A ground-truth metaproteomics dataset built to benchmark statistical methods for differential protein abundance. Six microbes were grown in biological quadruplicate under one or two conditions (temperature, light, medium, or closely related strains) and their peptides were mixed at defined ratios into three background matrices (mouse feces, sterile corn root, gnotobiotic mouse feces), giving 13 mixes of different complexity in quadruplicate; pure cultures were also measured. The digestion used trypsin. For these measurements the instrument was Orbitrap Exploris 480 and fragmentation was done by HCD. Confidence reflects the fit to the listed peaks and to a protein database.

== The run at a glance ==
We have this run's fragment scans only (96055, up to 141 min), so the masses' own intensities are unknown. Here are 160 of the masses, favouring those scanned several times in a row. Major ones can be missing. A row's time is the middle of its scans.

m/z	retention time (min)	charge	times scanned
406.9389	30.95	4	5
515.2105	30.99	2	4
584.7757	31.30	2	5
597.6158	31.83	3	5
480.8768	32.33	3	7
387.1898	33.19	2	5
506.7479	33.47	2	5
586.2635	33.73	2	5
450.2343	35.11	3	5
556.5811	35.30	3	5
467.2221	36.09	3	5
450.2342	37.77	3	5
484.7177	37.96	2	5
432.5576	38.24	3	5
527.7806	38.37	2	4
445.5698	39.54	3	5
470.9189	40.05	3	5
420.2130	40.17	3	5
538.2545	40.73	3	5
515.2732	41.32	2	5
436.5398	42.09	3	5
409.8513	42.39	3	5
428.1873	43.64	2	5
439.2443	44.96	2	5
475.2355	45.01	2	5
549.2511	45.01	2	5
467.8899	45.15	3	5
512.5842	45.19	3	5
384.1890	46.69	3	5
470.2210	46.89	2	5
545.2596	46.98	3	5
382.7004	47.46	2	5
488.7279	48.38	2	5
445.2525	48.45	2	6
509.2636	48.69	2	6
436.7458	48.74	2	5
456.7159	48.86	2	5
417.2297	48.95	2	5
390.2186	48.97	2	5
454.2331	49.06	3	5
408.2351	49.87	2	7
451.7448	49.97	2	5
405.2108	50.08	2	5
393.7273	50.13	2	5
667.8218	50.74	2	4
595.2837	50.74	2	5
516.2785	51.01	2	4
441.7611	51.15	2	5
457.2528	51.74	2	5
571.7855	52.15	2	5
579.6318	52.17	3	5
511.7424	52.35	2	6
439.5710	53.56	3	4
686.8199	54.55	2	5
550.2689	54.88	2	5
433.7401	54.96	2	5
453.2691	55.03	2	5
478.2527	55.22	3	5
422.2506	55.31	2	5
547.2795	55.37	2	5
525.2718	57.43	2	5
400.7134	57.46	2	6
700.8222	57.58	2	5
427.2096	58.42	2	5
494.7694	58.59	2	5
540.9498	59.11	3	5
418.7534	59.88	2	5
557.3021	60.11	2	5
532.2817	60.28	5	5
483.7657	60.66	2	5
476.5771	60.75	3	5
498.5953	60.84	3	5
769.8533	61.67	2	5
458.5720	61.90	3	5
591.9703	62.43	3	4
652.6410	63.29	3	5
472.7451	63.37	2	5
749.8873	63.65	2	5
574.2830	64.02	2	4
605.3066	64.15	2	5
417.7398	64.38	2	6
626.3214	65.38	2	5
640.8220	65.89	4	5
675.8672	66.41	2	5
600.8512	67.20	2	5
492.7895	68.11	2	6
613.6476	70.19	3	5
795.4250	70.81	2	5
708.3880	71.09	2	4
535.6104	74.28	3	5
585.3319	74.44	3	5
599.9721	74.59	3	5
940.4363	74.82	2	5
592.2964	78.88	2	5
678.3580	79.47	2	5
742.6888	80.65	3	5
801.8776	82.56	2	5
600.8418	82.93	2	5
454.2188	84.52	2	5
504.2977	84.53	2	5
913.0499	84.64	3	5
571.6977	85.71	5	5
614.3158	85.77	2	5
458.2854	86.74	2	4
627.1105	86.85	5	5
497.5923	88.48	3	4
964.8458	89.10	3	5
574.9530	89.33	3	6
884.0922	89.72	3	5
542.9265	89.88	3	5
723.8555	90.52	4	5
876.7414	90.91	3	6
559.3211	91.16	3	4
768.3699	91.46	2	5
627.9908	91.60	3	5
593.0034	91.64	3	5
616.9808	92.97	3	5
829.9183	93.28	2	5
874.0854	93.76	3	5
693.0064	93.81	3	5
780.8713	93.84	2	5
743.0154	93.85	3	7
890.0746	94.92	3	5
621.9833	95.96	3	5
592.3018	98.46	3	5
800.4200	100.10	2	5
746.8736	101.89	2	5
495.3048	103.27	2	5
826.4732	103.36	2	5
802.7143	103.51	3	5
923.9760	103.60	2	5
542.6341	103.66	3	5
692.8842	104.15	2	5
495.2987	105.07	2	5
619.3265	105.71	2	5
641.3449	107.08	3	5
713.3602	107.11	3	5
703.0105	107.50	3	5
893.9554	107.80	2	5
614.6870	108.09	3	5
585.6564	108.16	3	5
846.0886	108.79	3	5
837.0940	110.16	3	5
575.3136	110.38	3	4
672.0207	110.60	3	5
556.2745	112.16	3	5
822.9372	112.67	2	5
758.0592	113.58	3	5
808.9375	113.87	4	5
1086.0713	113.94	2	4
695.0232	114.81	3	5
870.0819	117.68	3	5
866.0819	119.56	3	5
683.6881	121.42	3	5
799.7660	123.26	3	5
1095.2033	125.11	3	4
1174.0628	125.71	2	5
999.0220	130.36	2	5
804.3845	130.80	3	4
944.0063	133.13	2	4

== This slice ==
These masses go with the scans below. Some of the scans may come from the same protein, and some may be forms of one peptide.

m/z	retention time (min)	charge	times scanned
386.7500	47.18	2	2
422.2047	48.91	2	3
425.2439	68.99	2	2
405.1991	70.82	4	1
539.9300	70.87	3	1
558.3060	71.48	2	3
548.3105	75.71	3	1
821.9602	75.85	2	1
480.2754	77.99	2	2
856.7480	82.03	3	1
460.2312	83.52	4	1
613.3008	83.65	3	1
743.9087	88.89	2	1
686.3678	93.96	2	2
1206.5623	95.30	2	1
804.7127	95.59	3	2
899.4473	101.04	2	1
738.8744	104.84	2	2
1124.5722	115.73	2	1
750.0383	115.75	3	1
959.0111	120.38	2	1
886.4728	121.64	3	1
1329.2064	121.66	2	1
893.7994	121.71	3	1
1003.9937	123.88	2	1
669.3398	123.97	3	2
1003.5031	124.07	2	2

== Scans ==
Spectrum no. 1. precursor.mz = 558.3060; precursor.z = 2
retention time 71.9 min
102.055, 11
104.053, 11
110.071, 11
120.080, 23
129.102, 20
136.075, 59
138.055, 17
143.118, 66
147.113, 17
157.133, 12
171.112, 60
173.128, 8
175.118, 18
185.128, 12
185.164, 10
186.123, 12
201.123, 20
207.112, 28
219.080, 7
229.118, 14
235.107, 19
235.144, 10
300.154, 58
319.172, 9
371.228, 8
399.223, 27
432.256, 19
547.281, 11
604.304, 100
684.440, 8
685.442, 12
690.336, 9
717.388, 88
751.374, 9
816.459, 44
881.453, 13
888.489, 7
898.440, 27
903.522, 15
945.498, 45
Explained peaks: 175.118 = y1+ +R, 319.172 = y3+ +SG, 432.256 = y4+ +I, 547.281 = y5+ +D, 604.304 = y6+ +G, 717.388 = y7+ +I, 816.459 = y8+ +V, 945.498 = y9+ +E, 171.112 = b2+ +AV, 300.154 = b3+ +E, 399.223 = b4+ +V, 143.118 = a2+, 371.228 = a4+, 173.128 = int IS-CO, 201.123 = int IS, 229.118 = int VE, 102.055 = Imm-E
ID: AVEVIGDISGR
Estimated confidence: confident
Runners-up: none found
From: Arabinose 5-phosphate isomerase (kdsD, Q1MBW5, Rhizobium johnstonii)

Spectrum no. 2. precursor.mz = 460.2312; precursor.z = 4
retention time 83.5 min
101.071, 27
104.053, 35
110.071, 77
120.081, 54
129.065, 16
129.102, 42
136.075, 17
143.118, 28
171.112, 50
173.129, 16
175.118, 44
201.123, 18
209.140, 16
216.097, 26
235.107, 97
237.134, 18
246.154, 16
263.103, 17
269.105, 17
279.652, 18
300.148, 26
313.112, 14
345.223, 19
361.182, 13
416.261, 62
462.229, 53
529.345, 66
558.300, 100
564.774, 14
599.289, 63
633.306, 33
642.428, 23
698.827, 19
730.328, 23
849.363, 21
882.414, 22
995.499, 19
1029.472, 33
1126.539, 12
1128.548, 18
Explained peaks: 175.118 = y1+ +R, 361.182 = y3+ +GE, 462.229 = y4+ +T, 599.289 = y5+ +H, 300.148 = y5++, 730.328 = y6+ +M, 1029.472 = y9+ +ADI, 1128.548 = y10+ +V, 564.774 = y10++, 633.306 = y11++ +H, 698.827 = y12++ +M, 171.112 = b2+ +LG, 995.499 = b10+, 143.118 = a2+, 101.071 = int GA-CO, 129.065 = int GA, 173.129 = int SL-CO, 201.123 = int SL, 209.140 = int HV-CO, 216.097 = int GAS, 237.134 = int HV, 269.105 = int MH, 104.053 = Imm-M, 110.071 = Imm-H
ID: LGASLMHVADIMHTGER
Estimated confidence: confident
Runners-up: none found
From: Arabinose 5-phosphate isomerase (kdsD, Q1MBW5, Rhizobium johnstonii)
Probable second peptide in the scan: DFDDDKLIAVAR, charge 3, m/z 459.90; its peaks: 246.154 = y2+, 263.103 = b2+, 345.223 = y3+, 416.261 = y4+, 529.345 = y5+, 642.428 = y6+, 849.363 = b7+

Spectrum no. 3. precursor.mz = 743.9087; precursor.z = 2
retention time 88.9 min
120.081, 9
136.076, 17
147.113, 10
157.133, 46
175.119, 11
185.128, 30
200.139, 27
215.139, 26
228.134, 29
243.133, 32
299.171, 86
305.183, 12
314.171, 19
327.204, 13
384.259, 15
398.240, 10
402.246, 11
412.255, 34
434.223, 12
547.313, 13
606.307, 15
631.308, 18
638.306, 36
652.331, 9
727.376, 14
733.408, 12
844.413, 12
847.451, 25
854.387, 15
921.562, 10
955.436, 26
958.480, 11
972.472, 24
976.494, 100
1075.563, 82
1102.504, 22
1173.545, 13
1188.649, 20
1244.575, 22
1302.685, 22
Explained peaks: 147.113 = y1+ +K, 305.183 = y3+ +SA, 434.223 = y4+ +E, 547.313 = y5+ +L, 733.408 = y7+ +SV, 847.451 = y8+ +N, 976.494 = y9+ +E, 1075.563 = y10+ +V, 1188.649 = y11+ +L, 1302.685 = y12+ +N, 185.128 = b2+ +AI, 299.171 = b3+ +N, 412.255 = b4+ +L, 200.139 = y2-H2O+, 958.480 = y9-H2O+, 157.133 = a2+, 384.259 = a4+, 228.134 = int IN, 327.204 = int NLV
ID: AINLVENSVLESAK
Estimated confidence: confident
Runners-up: none found
From: Arabinose 5-phosphate isomerase (kdsD, Q1MBW5, Rhizobium johnstonii)
Probable second peptide in the scan: LEAAFTSDLGGYDK, charge 2, m/z 743.86; its peaks: 243.133 = b2+, 314.171 = b3+, 652.331 = y6+, 854.387 = y8+, 955.436 = y9+, 1102.504 = y10+, 1173.545 = y11+, 1244.575 = y12+

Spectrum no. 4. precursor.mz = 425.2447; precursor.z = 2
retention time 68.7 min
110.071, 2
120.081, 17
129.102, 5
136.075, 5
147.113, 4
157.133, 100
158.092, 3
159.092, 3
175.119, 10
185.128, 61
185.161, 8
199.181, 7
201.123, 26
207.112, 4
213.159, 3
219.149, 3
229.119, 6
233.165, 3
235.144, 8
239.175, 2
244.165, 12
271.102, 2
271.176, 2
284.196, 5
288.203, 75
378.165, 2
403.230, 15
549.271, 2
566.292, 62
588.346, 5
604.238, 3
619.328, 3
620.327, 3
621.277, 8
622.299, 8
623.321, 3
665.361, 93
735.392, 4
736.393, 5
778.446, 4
Explained peaks: 175.119 = y1+ +R, 288.203 = y2+ +L, 403.230 = y3+ +D, 566.292 = y4+ +Y, 665.361 = y5+ +V, 778.446 = y6+ +L, 185.128 = b2+ +AL, 284.196 = b3+ +V, 158.092 = y1-NH3+, 271.176 = y2-NH3+, 549.271 = y4-NH3+, 157.133 = a2+, 201.123 = int DL-CO, 213.159 = int LV, 229.119 = int DL, 378.165 = int VYD, 136.075 = Imm-Y
ID: ALVYDLR
Estimated confidence: probable
Runners-up: none found
From: Transmembrane protein (RL3764, Q1MCS6, Rhizobium johnstonii)

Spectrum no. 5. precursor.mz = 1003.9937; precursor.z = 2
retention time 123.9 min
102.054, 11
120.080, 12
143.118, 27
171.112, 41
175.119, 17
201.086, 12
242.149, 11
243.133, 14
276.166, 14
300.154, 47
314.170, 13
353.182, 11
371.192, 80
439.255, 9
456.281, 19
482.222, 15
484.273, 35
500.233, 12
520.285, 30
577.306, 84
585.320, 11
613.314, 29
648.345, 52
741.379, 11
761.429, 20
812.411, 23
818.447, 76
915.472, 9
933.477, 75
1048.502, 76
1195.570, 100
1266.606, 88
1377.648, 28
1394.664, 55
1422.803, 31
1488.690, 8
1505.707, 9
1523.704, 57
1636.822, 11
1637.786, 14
Explained peaks: 175.119 = y1+ +R, 276.166 = y2+ +T, 520.285 = y4+ +PF, 577.306 = y5+ +G, 648.345 = y6+ +A, 761.429 = y7+ +L, 818.447 = y8+ +G, 933.477 = y9+ +D, 1048.502 = y10+ +D, 1195.570 = y11+ +F, 1266.606 = y12+ +A, 1394.664 = y13+ +Q, 1523.704 = y14+ +E, 171.112 = b2+ +GL, 300.154 = b3+ +E, 371.192 = b4+ +A, 484.273 = b5+ +L, 613.314 = b6+ +E, 741.379 = b7+ +Q, 812.411 = b8+ +A, 915.472 = y9-H2O+, 1377.648 = y13-NH3+, 1505.707 = y14-H2O+, 353.182 = b4-H2O+, 143.118 = a2+, 456.281 = a5+, 585.320 = a6+, 201.086 = int EA, 242.149 = int GLA, 243.133 = int LE, 314.170 = int LEA, 102.054 = Imm-E, 120.080 = Imm-F
ID: GLEALEQAFDDGLAGPFTR
Estimated confidence: confident
Runners-up: none found
From: Arabinose 5-phosphate isomerase (kdsD, Q1MBW5, Rhizobium johnstonii) (or a close relative)

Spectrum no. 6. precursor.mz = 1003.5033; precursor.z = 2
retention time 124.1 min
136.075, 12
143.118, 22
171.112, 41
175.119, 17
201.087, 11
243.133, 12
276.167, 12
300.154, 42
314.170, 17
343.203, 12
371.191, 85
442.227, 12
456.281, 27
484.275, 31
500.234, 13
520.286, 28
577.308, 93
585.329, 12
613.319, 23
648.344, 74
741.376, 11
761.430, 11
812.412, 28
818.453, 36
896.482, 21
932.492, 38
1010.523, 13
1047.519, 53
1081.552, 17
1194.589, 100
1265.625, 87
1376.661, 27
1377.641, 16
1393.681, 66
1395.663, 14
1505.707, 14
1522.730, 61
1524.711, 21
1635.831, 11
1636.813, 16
Explained peaks: 175.119 = y1+ +R, 276.167 = y2+ +T, 520.286 = y4+ +PF, 577.308 = y5+ +G, 648.344 = y6+ +A, 761.430 = y7+ +L, 818.453 = y8+ +G, 932.492 = y9+ +N, 1047.519 = y10+ +D, 1194.589 = y11+ +F, 1265.625 = y12+ +A, 1393.681 = y13+ +Q, 1522.730 = y14+ +E, 171.112 = b2+ +GL, 300.154 = b3+ +E, 371.191 = b4+ +A, 484.275 = b5+ +L, 613.319 = b6+ +E, 741.376 = b7+ +Q, 812.412 = b8+ +A, 1376.661 = y13-NH3+, 1505.707 = y14-NH3+, 143.118 = a2+, 456.281 = a5+, 201.087 = int EA, 243.133 = int LE, 314.170 = int LEA, 442.227 = int ALEQ
ID: GLEALEQAFDNGLAGPFTR
Estimated confidence: confident
Runners-up: none found
From: Arabinose 5-phosphate isomerase (kdsD, Q1MBW5, Rhizobium johnstonii)

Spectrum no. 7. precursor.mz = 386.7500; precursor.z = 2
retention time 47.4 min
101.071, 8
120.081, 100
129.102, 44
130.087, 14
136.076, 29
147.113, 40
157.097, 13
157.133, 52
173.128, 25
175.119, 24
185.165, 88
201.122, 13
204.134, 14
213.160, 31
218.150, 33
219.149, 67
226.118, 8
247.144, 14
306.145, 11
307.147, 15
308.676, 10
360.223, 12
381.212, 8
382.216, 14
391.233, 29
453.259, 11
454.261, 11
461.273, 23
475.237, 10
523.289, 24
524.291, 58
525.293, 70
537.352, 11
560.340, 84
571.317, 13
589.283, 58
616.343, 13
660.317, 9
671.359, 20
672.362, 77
Explained peaks: 147.113 = y1+ +K, 204.134 = y2+ +G, 360.223 = y4+ +GV, 461.273 = y5+ +T, 560.340 = y6+ +V, 213.160 = b2+ +VI, 129.102 = y1-H2O+, 130.087 = y1-NH3+, 185.165 = a2+
ID: VIVTGVGK
Estimated confidence: confident
Runners-up: none found
From: Arabinose 5-phosphate isomerase (kdsD, Q1MBW5, Rhizobium johnstonii)

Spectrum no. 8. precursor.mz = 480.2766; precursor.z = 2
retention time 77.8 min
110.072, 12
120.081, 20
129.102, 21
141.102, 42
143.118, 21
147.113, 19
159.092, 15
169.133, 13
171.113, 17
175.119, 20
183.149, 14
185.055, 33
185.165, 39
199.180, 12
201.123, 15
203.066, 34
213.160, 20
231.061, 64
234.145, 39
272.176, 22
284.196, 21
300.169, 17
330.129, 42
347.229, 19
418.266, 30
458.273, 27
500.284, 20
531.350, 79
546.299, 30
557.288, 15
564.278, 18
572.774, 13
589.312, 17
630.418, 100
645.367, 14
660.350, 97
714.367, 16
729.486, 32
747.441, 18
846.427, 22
Explained peaks: 147.113 = y1+ +K, 234.145 = y2+ +S, 347.229 = y3+ +I, 418.266 = y4+ +A, 531.350 = y5+ +L, 630.418 = y6+ +V, 729.486 = y7+ +V, 231.061 = b2+ +DD, 330.129 = b3+ +V, 129.102 = y1-H2O+, 201.123 = y4-NH3++, 203.066 = a2+, 185.165 = int VL-CO, 213.160 = int VL, 284.196 = int VLA
ID: DDVVLAISK
Estimated confidence: confident
Runners-up: none found
From: Arabinose 5-phosphate isomerase (kdsD, Q1MBW5, Rhizobium johnstonii)

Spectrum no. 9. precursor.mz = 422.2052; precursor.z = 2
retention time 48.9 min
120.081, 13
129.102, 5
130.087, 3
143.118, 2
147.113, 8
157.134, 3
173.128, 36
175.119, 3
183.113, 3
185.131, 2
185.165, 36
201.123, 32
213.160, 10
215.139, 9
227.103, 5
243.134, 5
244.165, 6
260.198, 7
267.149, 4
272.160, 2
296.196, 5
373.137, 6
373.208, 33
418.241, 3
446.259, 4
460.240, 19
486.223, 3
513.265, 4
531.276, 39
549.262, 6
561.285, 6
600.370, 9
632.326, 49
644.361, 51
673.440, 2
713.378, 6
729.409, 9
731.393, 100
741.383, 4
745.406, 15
Explained peaks: 147.113 = y1+ +K, 244.165 = y2+ +P, 373.208 = y3+ +E, 460.240 = y4+ +S, 129.102 = y1-H2O+, 130.087 = y1-NH3+, 183.113 = b2-CH4SO+, 227.103 = b4-H2O++
ID: VM[Oxidation]HSEPK
Estimated confidence: possible
Runners-up: none found
From: Transmembrane protein (RL3764, Q1MCS6, Rhizobium johnstonii), if the peptide is right

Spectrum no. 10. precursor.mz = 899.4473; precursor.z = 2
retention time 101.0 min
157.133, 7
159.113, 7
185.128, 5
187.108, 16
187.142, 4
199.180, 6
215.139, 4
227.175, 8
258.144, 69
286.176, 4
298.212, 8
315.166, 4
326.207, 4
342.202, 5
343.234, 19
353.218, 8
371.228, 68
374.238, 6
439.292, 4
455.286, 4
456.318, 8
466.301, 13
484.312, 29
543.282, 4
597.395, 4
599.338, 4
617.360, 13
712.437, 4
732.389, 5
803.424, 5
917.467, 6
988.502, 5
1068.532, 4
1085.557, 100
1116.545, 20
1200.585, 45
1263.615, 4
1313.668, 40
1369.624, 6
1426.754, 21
Explained peaks: none made
ID: unassigned
A peptide near this m/z would explain some peaks: SVAIILDPANADGSVGAVK, charge 2, m/z 898.99; its peaks: 187.108 = b2+, 258.144 = b3+, 371.228 = b4+, 374.238 = y4+, 484.312 = b5+, 597.395 = b6+, 617.360 = y7+, 732.389 = y8+, 803.424 = y9+, 917.467 = y10+, 988.502 = y11+, 1085.557 = y12+, 1200.585 = y13+, 1313.668 = y14+, 1426.754 = y15+

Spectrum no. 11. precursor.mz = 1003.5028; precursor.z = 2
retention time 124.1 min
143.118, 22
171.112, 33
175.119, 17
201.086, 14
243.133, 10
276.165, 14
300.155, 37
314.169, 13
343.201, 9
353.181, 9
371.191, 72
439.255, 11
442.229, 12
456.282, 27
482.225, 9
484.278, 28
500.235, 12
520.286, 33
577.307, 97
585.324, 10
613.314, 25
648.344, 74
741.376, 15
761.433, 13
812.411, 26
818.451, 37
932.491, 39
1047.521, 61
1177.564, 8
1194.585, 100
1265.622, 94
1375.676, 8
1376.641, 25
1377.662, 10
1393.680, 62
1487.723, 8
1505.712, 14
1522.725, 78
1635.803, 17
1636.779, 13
The same precursor as scan 6 and at about the same time. Shared peaks include that scan's y7+, y8+, y9+, y10+, y11+, y12+, y13+ and y14+.
Explained peaks: 175.119 = y1+ +R, 276.165 = y2+ +T, 520.286 = y4+ +PF, 577.307 = y5+ +G, 648.344 = y6+ +A, 761.433 = y7+ +L, 818.451 = y8+ +G, 932.491 = y9+ +N, 1047.521 = y10+ +D, 1194.585 = y11+ +F, 1265.622 = y12+ +A, 1393.680 = y13+ +Q, 1522.725 = y14+ +E, 1635.803 = y15+ +L, 171.112 = b2+ +GL, 300.155 = b3+ +E, 371.191 = b4+ +A, 484.278 = b5+ +L, 613.314 = b6+ +E, 741.376 = b7+ +Q, 812.411 = b8+ +A, 1177.564 = y11-NH3+, 1375.676 = y13-H2O+, 1376.641 = y13-NH3+, 1505.712 = y14-NH3+, 353.181 = b4-H2O+, 143.118 = a2+, 456.282 = a5+, 585.324 = a6+, 201.086 = int EA, 243.133 = int LE, 314.169 = int LEA, 442.229 = int ALEQ
ID: GLEALEQAFDNGLAGPFTR
Estimated confidence: confident
Runners-up: none found
From: Arabinose 5-phosphate isomerase (kdsD, Q1MBW5, Rhizobium johnstonii)

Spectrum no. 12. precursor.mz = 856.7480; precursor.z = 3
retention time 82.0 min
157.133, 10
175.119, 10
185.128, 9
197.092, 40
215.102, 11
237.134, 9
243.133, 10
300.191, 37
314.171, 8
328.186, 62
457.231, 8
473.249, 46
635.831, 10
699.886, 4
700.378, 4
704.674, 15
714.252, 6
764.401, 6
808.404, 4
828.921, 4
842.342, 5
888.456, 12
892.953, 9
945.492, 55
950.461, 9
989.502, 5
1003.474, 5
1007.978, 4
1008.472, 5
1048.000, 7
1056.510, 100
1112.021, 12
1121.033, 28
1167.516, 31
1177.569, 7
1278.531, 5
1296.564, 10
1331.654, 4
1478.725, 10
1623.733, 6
Explained peaks: 175.119 = y1+ +R, 945.492 = y8+, 473.249 = y8++, 635.831 = y11++ +PLD, 699.886 = y12++ +K, 764.401 = y13++ +E, 828.921 = y14++ +E, 892.953 = y15++ +Q, 950.461 = y16++ +D, 1007.978 = y17++ +D, 1056.510 = y18++ +P, 1121.033 = y19++ +E, 1177.569 = y20++ +I, 215.102 = b2+ +[Acetyl]-TA, 328.186 = b3+ +I, 457.231 = b4+ +E, 1623.733 = b14+, 1048.000 = y18-NH3++, 1112.021 = y19-H2O++, 197.092 = b2-H2O+, 300.191 = a3+, 157.133 = int AI-CO, 185.128 = int AI, 243.133 = int IE, 314.171 = int AIE, 1008.472 = y17++ M+1
ID: [Acetyl]-TAIEPDDQEEKPLDPAMESVRR
Estimated confidence: confident
Runners-up: none found
From: Transmembrane protein (RL3764, Q1MCS6, Rhizobium johnstonii)

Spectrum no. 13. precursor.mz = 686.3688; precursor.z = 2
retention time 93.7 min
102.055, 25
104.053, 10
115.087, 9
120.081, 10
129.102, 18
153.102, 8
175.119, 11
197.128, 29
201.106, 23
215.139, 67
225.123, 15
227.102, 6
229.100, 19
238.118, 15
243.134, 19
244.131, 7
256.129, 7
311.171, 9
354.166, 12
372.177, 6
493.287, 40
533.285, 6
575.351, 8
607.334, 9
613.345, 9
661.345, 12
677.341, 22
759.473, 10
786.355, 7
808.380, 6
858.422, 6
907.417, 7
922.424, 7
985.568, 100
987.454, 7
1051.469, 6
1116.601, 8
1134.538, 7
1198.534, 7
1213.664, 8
Explained peaks: 175.119 = y1+ +R, 575.351 = y5+, 759.473 = y7+ +AI, 985.568 = y9+ +PE, 493.287 = y9++, 1116.601 = y10+ +M, 1213.664 = y11+ +P, 607.334 = y11++, 256.129 = b3+ +GTP, 238.118 = b3-H2O+, 102.055 = Imm-E, 104.053 = Imm-M
ID: GTPMPEAITVLSR
Estimated confidence: confident
Runners-up: none found
From: Arabinose 5-phosphate isomerase (kdsD, Q1MBW5, Rhizobium johnstonii)
Probable second peptide in the scan: EIELEDKFENMGAQM[Oxidation]VR, charge 3, m/z 685.65; its peaks: 243.134 = b2+, 372.177 = b3+, 677.341 = y6+, 808.380 = y7+, 922.424 = y8+, 1051.469 = y9+, 1198.534 = y10+

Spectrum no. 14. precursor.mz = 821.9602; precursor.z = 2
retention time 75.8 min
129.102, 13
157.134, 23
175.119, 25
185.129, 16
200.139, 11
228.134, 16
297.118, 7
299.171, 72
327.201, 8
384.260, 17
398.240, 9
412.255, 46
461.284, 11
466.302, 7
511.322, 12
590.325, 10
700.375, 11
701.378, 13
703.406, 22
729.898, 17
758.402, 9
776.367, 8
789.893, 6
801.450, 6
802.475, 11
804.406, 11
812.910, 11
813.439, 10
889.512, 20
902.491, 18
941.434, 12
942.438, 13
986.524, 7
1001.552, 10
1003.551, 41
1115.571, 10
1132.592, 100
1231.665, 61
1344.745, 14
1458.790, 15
Against scan 3, this peptide measures about 156.10 Da heavier. Recurring here: that scan's b2+, b3+ and b4+. Moved by the same mass: scan 3's y3+ to 461.284 (y4+ here), y4+ to 590.325 (y5+ here), y5+ to 703.406 (y6+ here), y7+ to 889.512 (y8+ here), y8+ to 1003.551 (y9+ here).
Explained peaks: 175.119 = y1+ +R, 461.284 = y4+ +SAK, 590.325 = y5+ +E, 703.406 = y6+ +L, 802.475 = y7+ +V, 889.512 = y8+ +S, 1003.551 = y9+ +N, 1132.592 = y10+ +E, 1231.665 = y11+ +V, 1344.745 = y12+ +L, 1458.790 = y13+ +N, 729.898 = y13++, 185.129 = b2+ +AI, 299.171 = b3+ +N, 412.255 = b4+ +L, 511.322 = b5+ +V, 986.524 = y9-NH3+, 1115.571 = y10-NH3+, 157.134 = a2+, 384.260 = a4+, 813.439 = parent-NH3++, 200.139 = int AK, 228.134 = int IN, 327.201 = int NLV
ID: AINLVENSVLESAKR
Estimated confidence: confident
Runners-up: none found
From: Arabinose 5-phosphate isomerase (kdsD, Q1MBW5, Rhizobium johnstonii)

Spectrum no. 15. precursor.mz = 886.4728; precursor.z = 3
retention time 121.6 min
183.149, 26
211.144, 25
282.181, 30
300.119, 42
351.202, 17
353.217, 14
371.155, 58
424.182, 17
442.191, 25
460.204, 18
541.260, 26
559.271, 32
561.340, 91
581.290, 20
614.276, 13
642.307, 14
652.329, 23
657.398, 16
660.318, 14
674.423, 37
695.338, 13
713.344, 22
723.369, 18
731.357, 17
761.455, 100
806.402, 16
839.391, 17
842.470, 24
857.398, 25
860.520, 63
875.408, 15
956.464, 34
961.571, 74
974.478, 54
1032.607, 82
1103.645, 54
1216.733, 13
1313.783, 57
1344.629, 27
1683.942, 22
Explained peaks: 351.202 = y3+ +GFK, 561.340 = y5+ +PL, 674.423 = y6+ +L, 761.455 = y7+ +S, 860.520 = y8+ +V, 961.571 = y9+ +T, 1032.607 = y10+ +A, 1103.645 = y11+ +A, 1216.733 = y12+ +L, 1313.783 = y13+ +P, 657.398 = y13++, 1683.942 = y17+, 842.470 = y17++, 460.204 = b5+, 559.271 = b6+ +V, 660.318 = b7+ +T, 731.357 = b8+ +A, 875.408 = b10+ +SG, 974.478 = b11+ +V, 1344.629 = b15+, 371.155 = b4-H2O+, 442.191 = b5-H2O+, 541.260 = b6-H2O+, 642.307 = b7-H2O+, 713.344 = b8-H2O+, 857.398 = b10-H2O+, 956.464 = b11-H2O+, 183.149 = int PL-CO, 211.144 = int PL, 282.181 = int APL, 300.119 = int PSD, 353.217 = int APLA, 581.290 = int PSDAPL
ID: ETASAVTASGVPSDAPLAATVSLPLGFK
Estimated confidence: confident
Runners-up: none found
From: Transmembrane protein (RL3764, Q1MCS6, Rhizobium johnstonii)

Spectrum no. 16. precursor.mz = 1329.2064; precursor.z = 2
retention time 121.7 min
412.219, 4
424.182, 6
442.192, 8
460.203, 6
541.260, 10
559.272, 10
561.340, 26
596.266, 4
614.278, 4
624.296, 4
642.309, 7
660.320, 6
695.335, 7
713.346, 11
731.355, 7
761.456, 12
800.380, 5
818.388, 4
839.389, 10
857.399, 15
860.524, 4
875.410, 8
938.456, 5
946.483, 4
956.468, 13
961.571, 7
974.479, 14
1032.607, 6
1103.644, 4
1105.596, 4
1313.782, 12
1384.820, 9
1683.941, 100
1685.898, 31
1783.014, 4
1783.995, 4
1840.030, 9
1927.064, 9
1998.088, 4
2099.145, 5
The same neutral mass as scan 15, at another charge and at about the same time. Shared peaks include that scan's y5+, y7+, y8+, y9+, y10+, y11+, y13+ and y17+.
Explained peaks: 561.340 = y5+, 761.456 = y7+ +SL, 860.524 = y8+ +V, 961.571 = y9+ +T, 1032.607 = y10+ +A, 1103.644 = y11+ +A, 1313.782 = y13+ +PL, 1384.820 = y14+ +A, 1683.941 = y17+ +PSD, 1783.014 = y18+ +V, 1840.030 = y19+ +G, 1927.064 = y20+ +S, 1998.088 = y21+ +A, 2099.145 = y22+ +T, 460.203 = b5+, 559.272 = b6+ +V, 660.320 = b7+ +T, 731.355 = b8+ +A, 818.388 = b9+ +S, 875.410 = b10+ +G, 974.479 = b11+ +V, 442.192 = b5-H2O+, 541.260 = b6-H2O+, 642.309 = b7-H2O+, 713.346 = b8-H2O+, 800.380 = b9-H2O+, 857.399 = b10-H2O+, 956.468 = b11-H2O+, 946.483 = a11+
ID: ETASAVTASGVPSDAPLAATVSLPLGFK
Estimated confidence: confident
Runners-up: none found
From: Transmembrane protein (RL3764, Q1MCS6, Rhizobium johnstonii)

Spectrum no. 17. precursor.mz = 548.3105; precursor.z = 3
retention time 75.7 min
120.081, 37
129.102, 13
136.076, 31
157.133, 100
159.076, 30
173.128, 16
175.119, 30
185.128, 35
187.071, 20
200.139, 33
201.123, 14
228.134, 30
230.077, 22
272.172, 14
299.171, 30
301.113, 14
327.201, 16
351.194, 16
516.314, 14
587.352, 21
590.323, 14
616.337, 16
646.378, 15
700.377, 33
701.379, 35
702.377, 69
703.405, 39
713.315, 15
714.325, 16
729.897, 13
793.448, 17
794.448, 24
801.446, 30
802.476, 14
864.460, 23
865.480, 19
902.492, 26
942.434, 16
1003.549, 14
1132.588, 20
Same neutral mass as scan 14, in a different charge state and at about the same time. Shared peaks include scan 14's b3+, y1+, y5+, y6+, y7+, y9+, y10+ and y13++.
Explained peaks: 175.119 = y1+ +R, 590.323 = y5+, 703.405 = y6+ +L, 802.476 = y7+ +V, 1003.549 = y9+ +NS, 1132.588 = y10+ +E, 616.337 = y11++ +V, 729.897 = y13++ +NL, 185.128 = b2+ +AI, 299.171 = b3+ +N, 157.133 = a2+, 327.201 = int NLV
ID: AINLVENSVLESAKR
Estimated confidence: confident
Runners-up: none found
From: Arabinose 5-phosphate isomerase (kdsD, Q1MBW5, Rhizobium johnstonii)
Probable second peptide in the scan: DATNDQVTVDAANAIK, charge 3, m/z 549.27; its peaks: 187.071 = b2+, 516.314 = y5+, 587.352 = y6+, 702.377 = y7+, 801.446 = y8+, 902.492 = y9+

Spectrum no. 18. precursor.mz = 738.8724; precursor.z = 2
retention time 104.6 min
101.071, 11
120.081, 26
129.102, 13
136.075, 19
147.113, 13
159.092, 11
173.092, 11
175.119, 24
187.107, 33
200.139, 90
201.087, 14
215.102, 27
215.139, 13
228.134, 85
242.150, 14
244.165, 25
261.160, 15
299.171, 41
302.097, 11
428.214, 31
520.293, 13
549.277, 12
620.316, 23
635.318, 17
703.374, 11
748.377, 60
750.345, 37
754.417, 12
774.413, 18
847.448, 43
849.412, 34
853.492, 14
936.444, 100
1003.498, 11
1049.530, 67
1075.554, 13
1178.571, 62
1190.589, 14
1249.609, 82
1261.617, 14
Explained peaks: 175.119 = y1+ +R, 520.293 = y4+ +IMT, 635.318 = y5+ +D, 750.345 = y6+ +D, 849.412 = y7+ +V, 936.444 = y8+ +S, 1049.530 = y9+ +L, 1178.571 = y10+ +E, 1249.609 = y11+ +A, 228.134 = b2+ +NL, 299.171 = b3+ +A, 428.214 = b4+ +E, 200.139 = a2+, 173.092 = int AE-CO, 187.107 = int SV, 201.087 = int AE, 215.102 = int VD
ID: NLAELSVDDIMTR
Estimated confidence: confident
Runners-up: none found
From: Arabinose 5-phosphate isomerase (kdsD, Q1MBW5, Rhizobium johnstonii)

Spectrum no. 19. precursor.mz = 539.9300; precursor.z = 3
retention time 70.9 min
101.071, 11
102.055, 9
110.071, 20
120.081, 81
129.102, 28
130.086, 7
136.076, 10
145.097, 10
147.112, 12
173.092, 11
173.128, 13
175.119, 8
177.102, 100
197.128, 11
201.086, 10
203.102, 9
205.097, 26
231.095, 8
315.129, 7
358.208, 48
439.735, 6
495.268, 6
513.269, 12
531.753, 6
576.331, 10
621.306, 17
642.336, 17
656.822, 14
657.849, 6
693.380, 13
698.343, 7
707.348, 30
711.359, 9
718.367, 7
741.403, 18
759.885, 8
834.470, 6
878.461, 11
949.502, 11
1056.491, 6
Explained peaks: 147.112 = y1+ +K, 358.208 = y4+ +PGG, 495.268 = y5+ +H, 642.336 = y6+ +F, 741.403 = y7+ +V, 878.461 = y8+ +H, 439.735 = y8++, 513.269 = y9++ +F, 621.306 = y11++ +TD, 656.822 = y12++ +A, 707.348 = y13++ +T, 205.097 = b2+ +GF, 129.102 = y1-H2O+, 130.086 = y1-NH3+, 698.343 = y13-H2O++, 177.102 = a2+, 145.097 = int TA-CO, 173.092 = int TA, 110.071 = Imm-H, 120.081 = Imm-F
ID: GFTATDFHVFHPGGK
Estimated confidence: confident
Runners-up: none found
From: Arabinose 5-phosphate isomerase (kdsD, Q1MBW5, Rhizobium johnstonii)

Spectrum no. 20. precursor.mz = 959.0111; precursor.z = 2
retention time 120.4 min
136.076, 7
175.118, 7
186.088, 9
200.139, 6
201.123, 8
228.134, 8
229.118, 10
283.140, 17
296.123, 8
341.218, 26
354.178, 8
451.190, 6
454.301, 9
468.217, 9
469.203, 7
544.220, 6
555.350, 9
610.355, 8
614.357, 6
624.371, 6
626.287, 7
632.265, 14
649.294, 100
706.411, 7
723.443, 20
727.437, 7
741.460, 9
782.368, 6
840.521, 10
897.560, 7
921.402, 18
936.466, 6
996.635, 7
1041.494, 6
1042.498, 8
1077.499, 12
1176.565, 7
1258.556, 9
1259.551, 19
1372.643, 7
Explained peaks: none made
ID: none found

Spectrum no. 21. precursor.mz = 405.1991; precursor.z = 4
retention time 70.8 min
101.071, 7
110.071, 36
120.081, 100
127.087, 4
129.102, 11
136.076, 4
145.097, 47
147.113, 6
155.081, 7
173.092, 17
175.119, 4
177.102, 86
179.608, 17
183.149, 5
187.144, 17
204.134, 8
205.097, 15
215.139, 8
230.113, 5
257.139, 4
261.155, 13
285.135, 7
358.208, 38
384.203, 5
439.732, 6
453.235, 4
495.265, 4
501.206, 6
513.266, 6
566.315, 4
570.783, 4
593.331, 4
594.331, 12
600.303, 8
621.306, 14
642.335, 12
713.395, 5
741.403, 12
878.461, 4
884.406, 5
Same neutral mass as scan 19, at another charge and at about the same time. Recurring here: that scan's y4+, y5+, y6+, y7+, y8+, y8++, y9++ and y11++.
Explained peaks: 147.113 = y1+ +K, 204.134 = y2+ +G, 261.155 = y3+ +G, 358.208 = y4+ +P, 179.608 = y4++, 495.265 = y5+ +H, 642.335 = y6+ +F, 741.403 = y7+ +V, 878.461 = y8+ +H, 439.732 = y8++, 513.266 = y9++ +F, 570.783 = y10++ +D, 621.306 = y11++ +T, 205.097 = b2+ +GF, 129.102 = y1-H2O+, 177.102 = a2+, 127.087 = int PG-CO, 145.097 = int TA-CO, 155.081 = int PG, 173.092 = int TA, 257.139 = int FH-CO, 285.135 = int FH, 384.203 = int FHV, 501.206 = int TDFH, 110.071 = Imm-H, 120.081 = Imm-F
ID: GFTATDFHVFHPGGK
Estimated confidence: confident
Runners-up: none found
From: Arabinose 5-phosphate isomerase (kdsD, Q1MBW5, Rhizobium johnstonii)

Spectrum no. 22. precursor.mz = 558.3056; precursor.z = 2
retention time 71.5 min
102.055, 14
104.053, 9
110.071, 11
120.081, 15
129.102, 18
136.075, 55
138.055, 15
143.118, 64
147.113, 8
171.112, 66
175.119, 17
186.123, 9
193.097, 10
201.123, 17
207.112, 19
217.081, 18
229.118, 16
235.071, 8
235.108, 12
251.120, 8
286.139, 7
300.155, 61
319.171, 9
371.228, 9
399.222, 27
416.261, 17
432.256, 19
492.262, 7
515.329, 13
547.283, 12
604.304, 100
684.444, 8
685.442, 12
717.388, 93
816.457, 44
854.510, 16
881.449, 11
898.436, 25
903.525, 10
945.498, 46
Same precursor as scan 1 and at about the same time. Recurring here: that scan's y1+, y3+, y4+, y5+, y6+, y7+, y8+ and y9+.
Explained peaks: 175.119 = y1+ +R, 319.171 = y3+ +SG, 432.256 = y4+ +I, 547.283 = y5+ +D, 604.304 = y6+ +G, 717.388 = y7+ +I, 816.457 = y8+ +V, 945.498 = y9+ +E, 171.112 = b2+ +AV, 300.155 = b3+ +E, 399.222 = b4+ +V, 143.118 = a2+, 371.228 = a4+, 201.123 = int IS, 229.118 = int VE, 286.139 = int IGD, 102.055 = Imm-E
ID: AVEVIGDISGR
Estimated confidence: confident
Runners-up: none found
From: Arabinose 5-phosphate isomerase (kdsD, Q1MBW5, Rhizobium johnstonii)

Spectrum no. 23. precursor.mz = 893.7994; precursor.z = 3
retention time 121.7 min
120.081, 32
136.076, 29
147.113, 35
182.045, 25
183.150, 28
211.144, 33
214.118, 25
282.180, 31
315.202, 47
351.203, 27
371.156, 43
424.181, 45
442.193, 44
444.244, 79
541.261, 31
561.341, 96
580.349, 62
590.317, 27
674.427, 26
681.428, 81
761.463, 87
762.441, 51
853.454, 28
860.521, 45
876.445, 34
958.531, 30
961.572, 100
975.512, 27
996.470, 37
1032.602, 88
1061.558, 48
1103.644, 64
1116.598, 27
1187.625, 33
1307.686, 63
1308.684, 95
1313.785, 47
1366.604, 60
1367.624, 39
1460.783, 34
Explained peaks: 147.113 = y1+ +K, 351.203 = y3+ +GF, 561.341 = y5+ +PL, 674.427 = y6+ +L, 761.463 = y7+ +S, 860.521 = y8+ +V, 961.572 = y9+ +T, 1032.602 = y10+ +A, 1103.644 = y11+ +A, 1313.785 = y13+ +PL, 853.454 = y17++, 1366.604 = b15+, 371.156 = b4-H2O+, 442.193 = b5-H2O+, 541.261 = b6-H2O+, 183.150 = int PL-CO, 211.144 = int PL, 282.180 = int APL, 120.081 = Imm-F
ID: ETASAVTASGVPSDAPLAATVSLPLGFK plus a sodium ion in place of a proton (+21.982 Da), site not determined
Estimated confidence: possible
Runners-up: none found
From: Transmembrane protein (RL3764, Q1MCS6, Rhizobium johnstonii), if the peptide is right

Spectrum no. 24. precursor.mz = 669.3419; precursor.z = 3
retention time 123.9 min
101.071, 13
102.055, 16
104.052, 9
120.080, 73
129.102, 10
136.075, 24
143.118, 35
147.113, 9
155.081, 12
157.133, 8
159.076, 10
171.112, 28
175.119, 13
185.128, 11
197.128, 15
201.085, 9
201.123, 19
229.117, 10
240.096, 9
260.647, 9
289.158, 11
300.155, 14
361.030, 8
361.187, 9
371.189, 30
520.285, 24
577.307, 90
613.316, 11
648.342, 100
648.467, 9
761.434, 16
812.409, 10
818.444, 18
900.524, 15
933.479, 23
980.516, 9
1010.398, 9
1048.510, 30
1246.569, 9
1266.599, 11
Same neutral mass as scan 6, in a different charge state and at about the same time. Shared peaks include that scan's b6+, b8+, y1+, y4+, y5+, y6+, y7+ and y8+.
Explained peaks: 175.119 = y1+ +R, 520.285 = y4+ +PFT, 260.647 = y4++, 577.307 = y5+ +G, 289.158 = y5++, 648.342 = y6+ +A, 761.434 = y7+ +L, 818.444 = y8+ +G, 171.112 = b2+ +GL, 300.155 = b3+ +E, 371.189 = b4+ +A, 613.316 = b6+ +LE, 812.409 = b8+ +QA, 143.118 = a2+, 155.081 = int GP, 157.133 = int AL-CO, 185.128 = int AL, 201.085 = int EA, 101.071 = Imm-Q, 102.055 = Imm-E, 120.080 = Imm-F
ID: GLEALEQAFDNGLAGPFTR
Estimated confidence: probable
Runners-up: none found
From: Arabinose 5-phosphate isomerase (kdsD, Q1MBW5, Rhizobium johnstonii)

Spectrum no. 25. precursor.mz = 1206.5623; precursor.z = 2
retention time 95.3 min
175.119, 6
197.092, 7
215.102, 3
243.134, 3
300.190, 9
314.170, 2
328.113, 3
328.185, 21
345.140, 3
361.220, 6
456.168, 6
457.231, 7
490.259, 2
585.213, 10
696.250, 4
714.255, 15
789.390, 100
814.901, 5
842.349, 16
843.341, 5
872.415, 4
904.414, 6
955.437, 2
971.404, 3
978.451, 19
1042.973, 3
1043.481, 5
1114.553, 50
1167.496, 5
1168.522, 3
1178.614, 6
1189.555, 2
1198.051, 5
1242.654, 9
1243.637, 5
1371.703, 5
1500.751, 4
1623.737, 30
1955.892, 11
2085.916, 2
Relative to scan 12, the neutral mass is about 156.11 Da lighter. The peaks in common include scan 12's b2+, b3+, b4+, b14+ and y1+. Shifted by that mass, divided by the ion's charge: that scan's y8+ to 789.390 (y7+ here), y15++ to 814.901 (y14++ here), y16++ to 872.415 (y15++ here), y18++ to 978.451 (y17++ here), y19++ to 1042.973 (y18++ here).
Explained peaks: 175.119 = y1+ +R, 361.220 = y3+ +SV, 490.259 = y4+ +E, 789.390 = y7+ +PAM, 904.414 = y8+ +D, 1114.553 = y10+ +PL, 1242.654 = y11+ +K, 1371.703 = y12+ +E, 1500.751 = y13+ +E, 814.901 = y14++ +Q, 872.415 = y15++ +D, 1955.892 = y17+ +PD, 978.451 = y17++, 1042.973 = y18++ +E, 215.102 = b2+ +[Acetyl]-TA, 328.185 = b3+ +I, 457.231 = b4+ +E, 1623.737 = b14+, 197.092 = b2-H2O+, 300.190 = a3+, 1198.051 = parent-NH3++, 243.134 = int IE, 314.170 = int AIE, 328.113 = int PDD, 456.168 = int PDDQ, 585.213 = int PDDQE, 714.255 = int PDDQEE, 1043.481 = y18++ M+1
ID: [Acetyl]-TAIEPDDQEEKPLDPAMESVR
Estimated confidence: confident
Runners-up: none found
From: Transmembrane protein (RL3764, Q1MCS6, Rhizobium johnstonii)

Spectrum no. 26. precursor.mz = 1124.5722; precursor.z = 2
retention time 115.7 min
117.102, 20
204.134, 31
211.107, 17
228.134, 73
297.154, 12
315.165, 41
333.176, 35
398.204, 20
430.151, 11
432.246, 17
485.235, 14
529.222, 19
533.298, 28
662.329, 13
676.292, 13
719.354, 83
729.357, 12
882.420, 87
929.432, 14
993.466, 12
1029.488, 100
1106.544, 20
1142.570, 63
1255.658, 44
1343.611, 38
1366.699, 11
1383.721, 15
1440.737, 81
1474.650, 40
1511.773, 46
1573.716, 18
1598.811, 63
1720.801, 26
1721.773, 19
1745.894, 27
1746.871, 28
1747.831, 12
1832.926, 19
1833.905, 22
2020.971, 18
Explained peaks: 204.134 = y2+ +GK, 333.176 = y3+ +E, 432.246 = y4+ +V, 533.298 = y5+ +T, 662.329 = y6+ +E, 719.354 = y7+ +G, 882.420 = y8+ +Y, 1029.488 = y9+ +F, 1142.570 = y10+ +L, 1255.658 = y11+ +L, 1383.721 = y12+ +Q, 1440.737 = y13+ +G, 1511.773 = y14+ +A, 1598.811 = y15+ +S, 1745.894 = y16+ +F, 1832.926 = y17+ +S, 2020.971 = y19+ +ST, 228.134 = b2+ +VQ, 315.165 = b3+ +S, 993.466 = b10+, 1106.544 = b11+ +L, 1366.699 = b13+ +LF, 211.107 = b2-NH3+, 297.154 = b3-H2O+, 398.204 = b4-H2O+, 485.235 = b5-H2O+
ID: VQSTSFSAGQLLFYGETVEGK
Estimated confidence: possible
Runners-up: VQSTSFSAGQILFYGETVEGK (possible)
From: Transmembrane protein (RL3764, Q1MCS6, Rhizobium johnstonii)

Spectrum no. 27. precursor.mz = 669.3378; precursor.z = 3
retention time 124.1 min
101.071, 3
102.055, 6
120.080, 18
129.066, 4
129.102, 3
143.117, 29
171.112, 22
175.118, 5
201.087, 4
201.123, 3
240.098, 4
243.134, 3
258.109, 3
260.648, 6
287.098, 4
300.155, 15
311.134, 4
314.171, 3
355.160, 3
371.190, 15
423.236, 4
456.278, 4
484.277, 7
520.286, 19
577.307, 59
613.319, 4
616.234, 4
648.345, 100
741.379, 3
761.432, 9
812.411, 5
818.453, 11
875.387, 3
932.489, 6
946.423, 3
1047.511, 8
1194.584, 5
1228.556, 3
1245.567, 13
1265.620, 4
Same neutral mass as scan 6, in a different charge state and at about the same time. The peaks in common include scan 6's y5+, y6+, y7+, y8+, y9+, y10+, y11+ and y12+.
Explained peaks: 175.118 = y1+ +R, 423.236 = y3+ +FT, 520.286 = y4+ +P, 260.648 = y4++, 577.307 = y5+ +G, 648.345 = y6+ +A, 761.432 = y7+ +L, 818.453 = y8+ +G, 932.489 = y9+ +N, 1047.511 = y10+ +D, 1194.584 = y11+ +F, 1265.620 = y12+ +A, 171.112 = b2+ +GL, 300.155 = b3+ +E, 371.190 = b4+ +A, 484.277 = b5+ +L, 613.319 = b6+ +E, 741.379 = b7+ +Q, 812.411 = b8+ +A, 1245.567 = b12+, 1228.556 = b12-NH3+, 143.117 = a2+, 456.278 = a5+, 129.066 = int AG, 201.087 = int EA, 240.098 = int EQ-H2O, 243.134 = int LE, 258.109 = int EQ, 287.098 = int DNG, 314.171 = int LEA, 101.071 = Imm-Q, 102.055 = Imm-E, 120.080 = Imm-F
ID: GLEALEQAFDNGLAGPFTR
Estimated confidence: confident
Runners-up: none found
From: Arabinose 5-phosphate isomerase (kdsD, Q1MBW5, Rhizobium johnstonii)

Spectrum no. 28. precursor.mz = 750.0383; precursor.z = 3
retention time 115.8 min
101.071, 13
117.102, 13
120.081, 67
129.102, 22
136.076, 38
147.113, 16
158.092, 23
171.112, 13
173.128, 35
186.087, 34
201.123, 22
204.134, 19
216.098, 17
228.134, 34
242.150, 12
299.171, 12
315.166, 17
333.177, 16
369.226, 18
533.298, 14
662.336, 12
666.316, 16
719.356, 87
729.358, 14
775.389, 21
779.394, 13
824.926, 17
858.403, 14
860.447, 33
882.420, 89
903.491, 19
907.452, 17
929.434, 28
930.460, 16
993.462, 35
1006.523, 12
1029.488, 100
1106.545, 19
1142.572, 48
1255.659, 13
Explained peaks: 147.113 = y1+ +K, 204.134 = y2+ +G, 333.177 = y3+ +E, 533.298 = y5+ +TV, 662.336 = y6+ +E, 719.356 = y7+ +G, 882.420 = y8+ +Y, 1029.488 = y9+ +F, 1142.572 = y10+ +L, 1255.659 = y11+ +L, 228.134 = b2+ +VQ, 315.166 = b3+ +S, 993.462 = b10+, 1106.545 = b11+ +L, 129.102 = y1-H2O+, 158.092 = int GQ-CO, 186.087 = int GQ, 216.098 = int QS, 242.150 = int QL, 299.171 = int GQL, 101.071 = Imm-Q, 120.081 = Imm-F, 136.076 = Imm-Y
ID: VQSTSFSAGQLLFYGETVEGK
Estimated confidence: possible
Runners-up: VQSTSFSAGQILFYGETVEGK (possible)
From: Transmembrane protein (RL3764, Q1MCS6, Rhizobium johnstonii)
Probable second peptide in the scan: SLTNLAVDSLDLVQLHC[Carbamidomethyl]PPR, charge 3, m/z 750.06; its peaks: 201.123 = b2+, 369.226 = y3+, 666.316 = y5+, 779.394 = y6+, 907.452 = y7+, 1006.523 = y8+

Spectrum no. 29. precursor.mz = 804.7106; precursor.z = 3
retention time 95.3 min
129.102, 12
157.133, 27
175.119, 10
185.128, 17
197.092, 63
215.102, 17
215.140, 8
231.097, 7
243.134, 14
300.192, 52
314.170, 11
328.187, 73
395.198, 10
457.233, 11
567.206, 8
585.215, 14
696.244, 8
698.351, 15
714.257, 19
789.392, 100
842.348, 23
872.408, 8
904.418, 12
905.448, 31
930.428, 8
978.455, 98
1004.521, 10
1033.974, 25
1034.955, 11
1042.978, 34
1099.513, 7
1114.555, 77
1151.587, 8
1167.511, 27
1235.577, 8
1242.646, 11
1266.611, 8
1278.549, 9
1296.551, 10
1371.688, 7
The same neutral mass as scan 25, in a different charge state and at about the same time. Recurring here: scan 25's y7+, y8+, y10+, y11+, y12+, y15++, y17++ and y18++.
Explained peaks: 175.119 = y1+ +R, 789.392 = y7+, 395.198 = y7++, 904.418 = y8+ +D, 1114.555 = y10+ +PL, 1242.646 = y11+ +K, 1371.688 = y12+ +E, 872.408 = y15++ +DQE, 978.455 = y17++ +PD, 1042.978 = y18++ +E, 1099.513 = y19++ +I, 215.102 = b2+ +[Acetyl]-TA, 328.187 = b3+ +I, 457.233 = b4+ +E, 1033.974 = y18-H2O++, 197.092 = b2-H2O+, 300.192 = a3+, 157.133 = int AI-CO, 185.128 = int AI, 215.140 = int IE-CO, 243.134 = int IE, 314.170 = int AIE, 585.215 = int PDDQE, 714.257 = int PDDQEE
ID: [Acetyl]-TAIEPDDQEEKPLDPAMESVR
Estimated confidence: confident
Runners-up: none found
From: Transmembrane protein (RL3764, Q1MCS6, Rhizobium johnstonii)
Probable second peptide in the scan: TELDFVTPTGATAMR, charge 2, m/z 805.40; its peaks: 231.097 = b2+, 905.448 = y9+, 1004.521 = y10+, 1151.587 = y11+, 1266.611 = y12+

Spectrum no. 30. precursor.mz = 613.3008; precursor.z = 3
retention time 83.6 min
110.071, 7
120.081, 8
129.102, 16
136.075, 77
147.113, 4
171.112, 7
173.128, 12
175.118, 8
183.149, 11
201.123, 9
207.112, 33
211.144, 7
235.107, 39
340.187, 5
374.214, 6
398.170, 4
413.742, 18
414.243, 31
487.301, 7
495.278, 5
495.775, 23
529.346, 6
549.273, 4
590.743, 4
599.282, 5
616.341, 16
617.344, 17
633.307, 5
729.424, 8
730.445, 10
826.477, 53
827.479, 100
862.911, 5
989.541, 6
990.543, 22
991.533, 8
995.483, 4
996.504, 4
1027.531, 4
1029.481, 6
The same neutral mass as scan 2, in a different charge state and at about the same time. Shared peaks include that scan's b2+, b10+, y1+, y5+, y9+ and y11++.
Explained peaks: 175.118 = y1+ +R, 599.282 = y5+, 1029.481 = y9+, 633.307 = y11++ +HV, 862.911 = y16++, 171.112 = b2+ +LG, 995.483 = b10+, 110.071 = Imm-H
ID: LGASLMHVADIMHTGER
Estimated confidence: probable
Runners-up: none found
From: Arabinose 5-phosphate isomerase (kdsD, Q1MBW5, Rhizobium johnstonii)
Probable second peptide in the scan: AYYPIEIAGAR, charge 2, m/z 612.32; its peaks: 235.107 = b2+, 374.214 = y4+, 398.170 = b3+, 487.301 = y5+, 616.341 = y6+, 729.424 = y7+, 826.477 = y8+, 989.541 = y9+

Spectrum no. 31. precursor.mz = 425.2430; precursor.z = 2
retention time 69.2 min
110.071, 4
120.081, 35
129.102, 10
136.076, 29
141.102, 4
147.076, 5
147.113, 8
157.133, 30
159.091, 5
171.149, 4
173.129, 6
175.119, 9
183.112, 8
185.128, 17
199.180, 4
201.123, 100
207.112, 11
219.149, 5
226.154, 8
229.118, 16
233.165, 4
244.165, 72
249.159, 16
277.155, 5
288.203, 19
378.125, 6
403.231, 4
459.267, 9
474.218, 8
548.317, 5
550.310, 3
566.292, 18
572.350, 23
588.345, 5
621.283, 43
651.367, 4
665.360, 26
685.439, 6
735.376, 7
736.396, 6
Same precursor as scan 4 and at about the same time. Shared peaks include scan 4's b2+, y1+, y2+, y3+, y4+ and y5+.
Explained peaks: 175.119 = y1+ +R, 288.203 = y2+ +L, 403.231 = y3+ +D, 566.292 = y4+ +Y, 665.360 = y5+ +V, 185.128 = b2+ +AL, 157.133 = a2+, 136.076 = Imm-Y
ID: ALVYDLR
Estimated confidence: probable
Runners-up: none found
From: Transmembrane protein (RL3764, Q1MCS6, Rhizobium johnstonii)

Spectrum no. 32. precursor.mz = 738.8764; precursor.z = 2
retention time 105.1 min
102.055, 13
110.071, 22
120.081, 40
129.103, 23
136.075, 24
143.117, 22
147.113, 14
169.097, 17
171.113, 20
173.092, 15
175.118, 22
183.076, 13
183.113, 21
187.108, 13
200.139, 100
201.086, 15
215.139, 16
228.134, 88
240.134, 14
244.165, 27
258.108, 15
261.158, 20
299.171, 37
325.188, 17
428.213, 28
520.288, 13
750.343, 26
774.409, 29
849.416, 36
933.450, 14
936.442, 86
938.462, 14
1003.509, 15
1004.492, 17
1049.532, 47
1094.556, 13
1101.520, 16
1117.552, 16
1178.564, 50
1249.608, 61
The same precursor as scan 18 and at about the same time. Recurring here: that scan's y1+, y4+, y6+, y7+, y8+, y9+, y10+ and y11+.
Explained peaks: 175.118 = y1+ +R, 520.288 = y4+ +IMT, 750.343 = y6+ +DD, 849.416 = y7+ +V, 936.442 = y8+ +S, 1049.532 = y9+ +L, 1178.564 = y10+ +E, 1249.608 = y11+ +A, 228.134 = b2+ +NL, 299.171 = b3+ +A, 428.213 = b4+ +E, 200.139 = a2+, 169.097 = int SV-H2O, 173.092 = int AE-CO, 183.076 = int AE-H2O, 187.108 = int SV, 201.086 = int AE, 102.055 = Imm-E
ID: NLAELSVDDIMTR
Estimated confidence: probable
Runners-up: none found
From: Arabinose 5-phosphate isomerase (kdsD, Q1MBW5, Rhizobium johnstonii)

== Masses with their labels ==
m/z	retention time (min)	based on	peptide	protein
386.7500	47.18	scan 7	VIVTGVGK	kdsD
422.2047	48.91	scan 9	VM[Oxidation]HSEPK (uncertain)	Transmembrane protein (Q1MCS6), if the peptide is right
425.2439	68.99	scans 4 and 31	ALVYDLR	Transmembrane protein (Q1MCS6)
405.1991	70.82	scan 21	GFTATDFHVFHPGGK	kdsD
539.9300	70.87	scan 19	GFTATDFHVFHPGGK	kdsD
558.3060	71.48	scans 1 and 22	AVEVIGDISGR	kdsD
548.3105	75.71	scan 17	AINLVENSVLESAKR	kdsD
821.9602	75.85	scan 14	AINLVENSVLESAKR	kdsD
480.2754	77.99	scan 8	DDVVLAISK	kdsD
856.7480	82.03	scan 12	[Acetyl]-TAIEPDDQEEKPLDPAMESVRR	Transmembrane protein (Q1MCS6)
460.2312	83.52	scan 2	LGASLMHVADIMHTGER	kdsD
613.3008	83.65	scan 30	LGASLMHVADIMHTGER	kdsD
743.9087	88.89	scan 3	AINLVENSVLESAK	kdsD
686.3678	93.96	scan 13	GTPMPEAITVLSR	kdsD
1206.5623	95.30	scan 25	[Acetyl]-TAIEPDDQEEKPLDPAMESVR	Transmembrane protein (Q1MCS6)
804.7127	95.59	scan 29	[Acetyl]-TAIEPDDQEEKPLDPAMESVR	Transmembrane protein (Q1MCS6)
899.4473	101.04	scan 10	unlabelled	-
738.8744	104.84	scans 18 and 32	NLAELSVDDIMTR	kdsD
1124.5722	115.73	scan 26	VQSTSFSAGQLLFYGETVEGK (I or L uncertain)	Transmembrane protein (Q1MCS6)
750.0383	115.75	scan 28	VQSTSFSAGQLLFYGETVEGK (I or L uncertain)	Transmembrane protein (Q1MCS6)
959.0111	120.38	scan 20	unlabelled	-
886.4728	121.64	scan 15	ETASAVTASGVPSDAPLAATVSLPLGFK	Transmembrane protein (Q1MCS6)
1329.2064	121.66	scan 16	ETASAVTASGVPSDAPLAATVSLPLGFK	Transmembrane protein (Q1MCS6)
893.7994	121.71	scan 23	ETASAVTASGVPSDAPLAATVSLPLGFK with a sodium ion in place of a proton (+21.982 Da) (unlocalised) (only a guess)	Transmembrane protein (Q1MCS6), if the peptide is right
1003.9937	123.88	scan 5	GLEALEQAFDDGLAGPFTR	kdsD (or a close relative)
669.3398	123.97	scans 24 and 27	GLEALEQAFDNGLAGPFTR	kdsD
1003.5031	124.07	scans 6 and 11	GLEALEQAFDNGLAGPFTR	kdsD

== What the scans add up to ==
- Scans 1, 2, 3, 5, 6, 7, 8, 11, 13, 14, 17, 18, 19, 21, 22, 24, 27, 30 and 32: 11 peptides of Arabinose 5-phosphate isomerase (kdsD, Q1MBW5, Rhizobium johnstonii). These scans cover residues 5-19, 27-64, 102-110, 188-219, 226-238 and 269-281 of its 331 residues. 1 of the peptides could also come from a close relative.
- Scans 4, 12, 15, 16, 25, 26, 28, 29 and 31: 5 peptides of Transmembrane protein (RL3764, Q1MCS6, Rhizobium johnstonii). These scans cover residues 2-23, 58-106 and 109-115 of its 128 residues. Scans 9 and 23 may belong here too.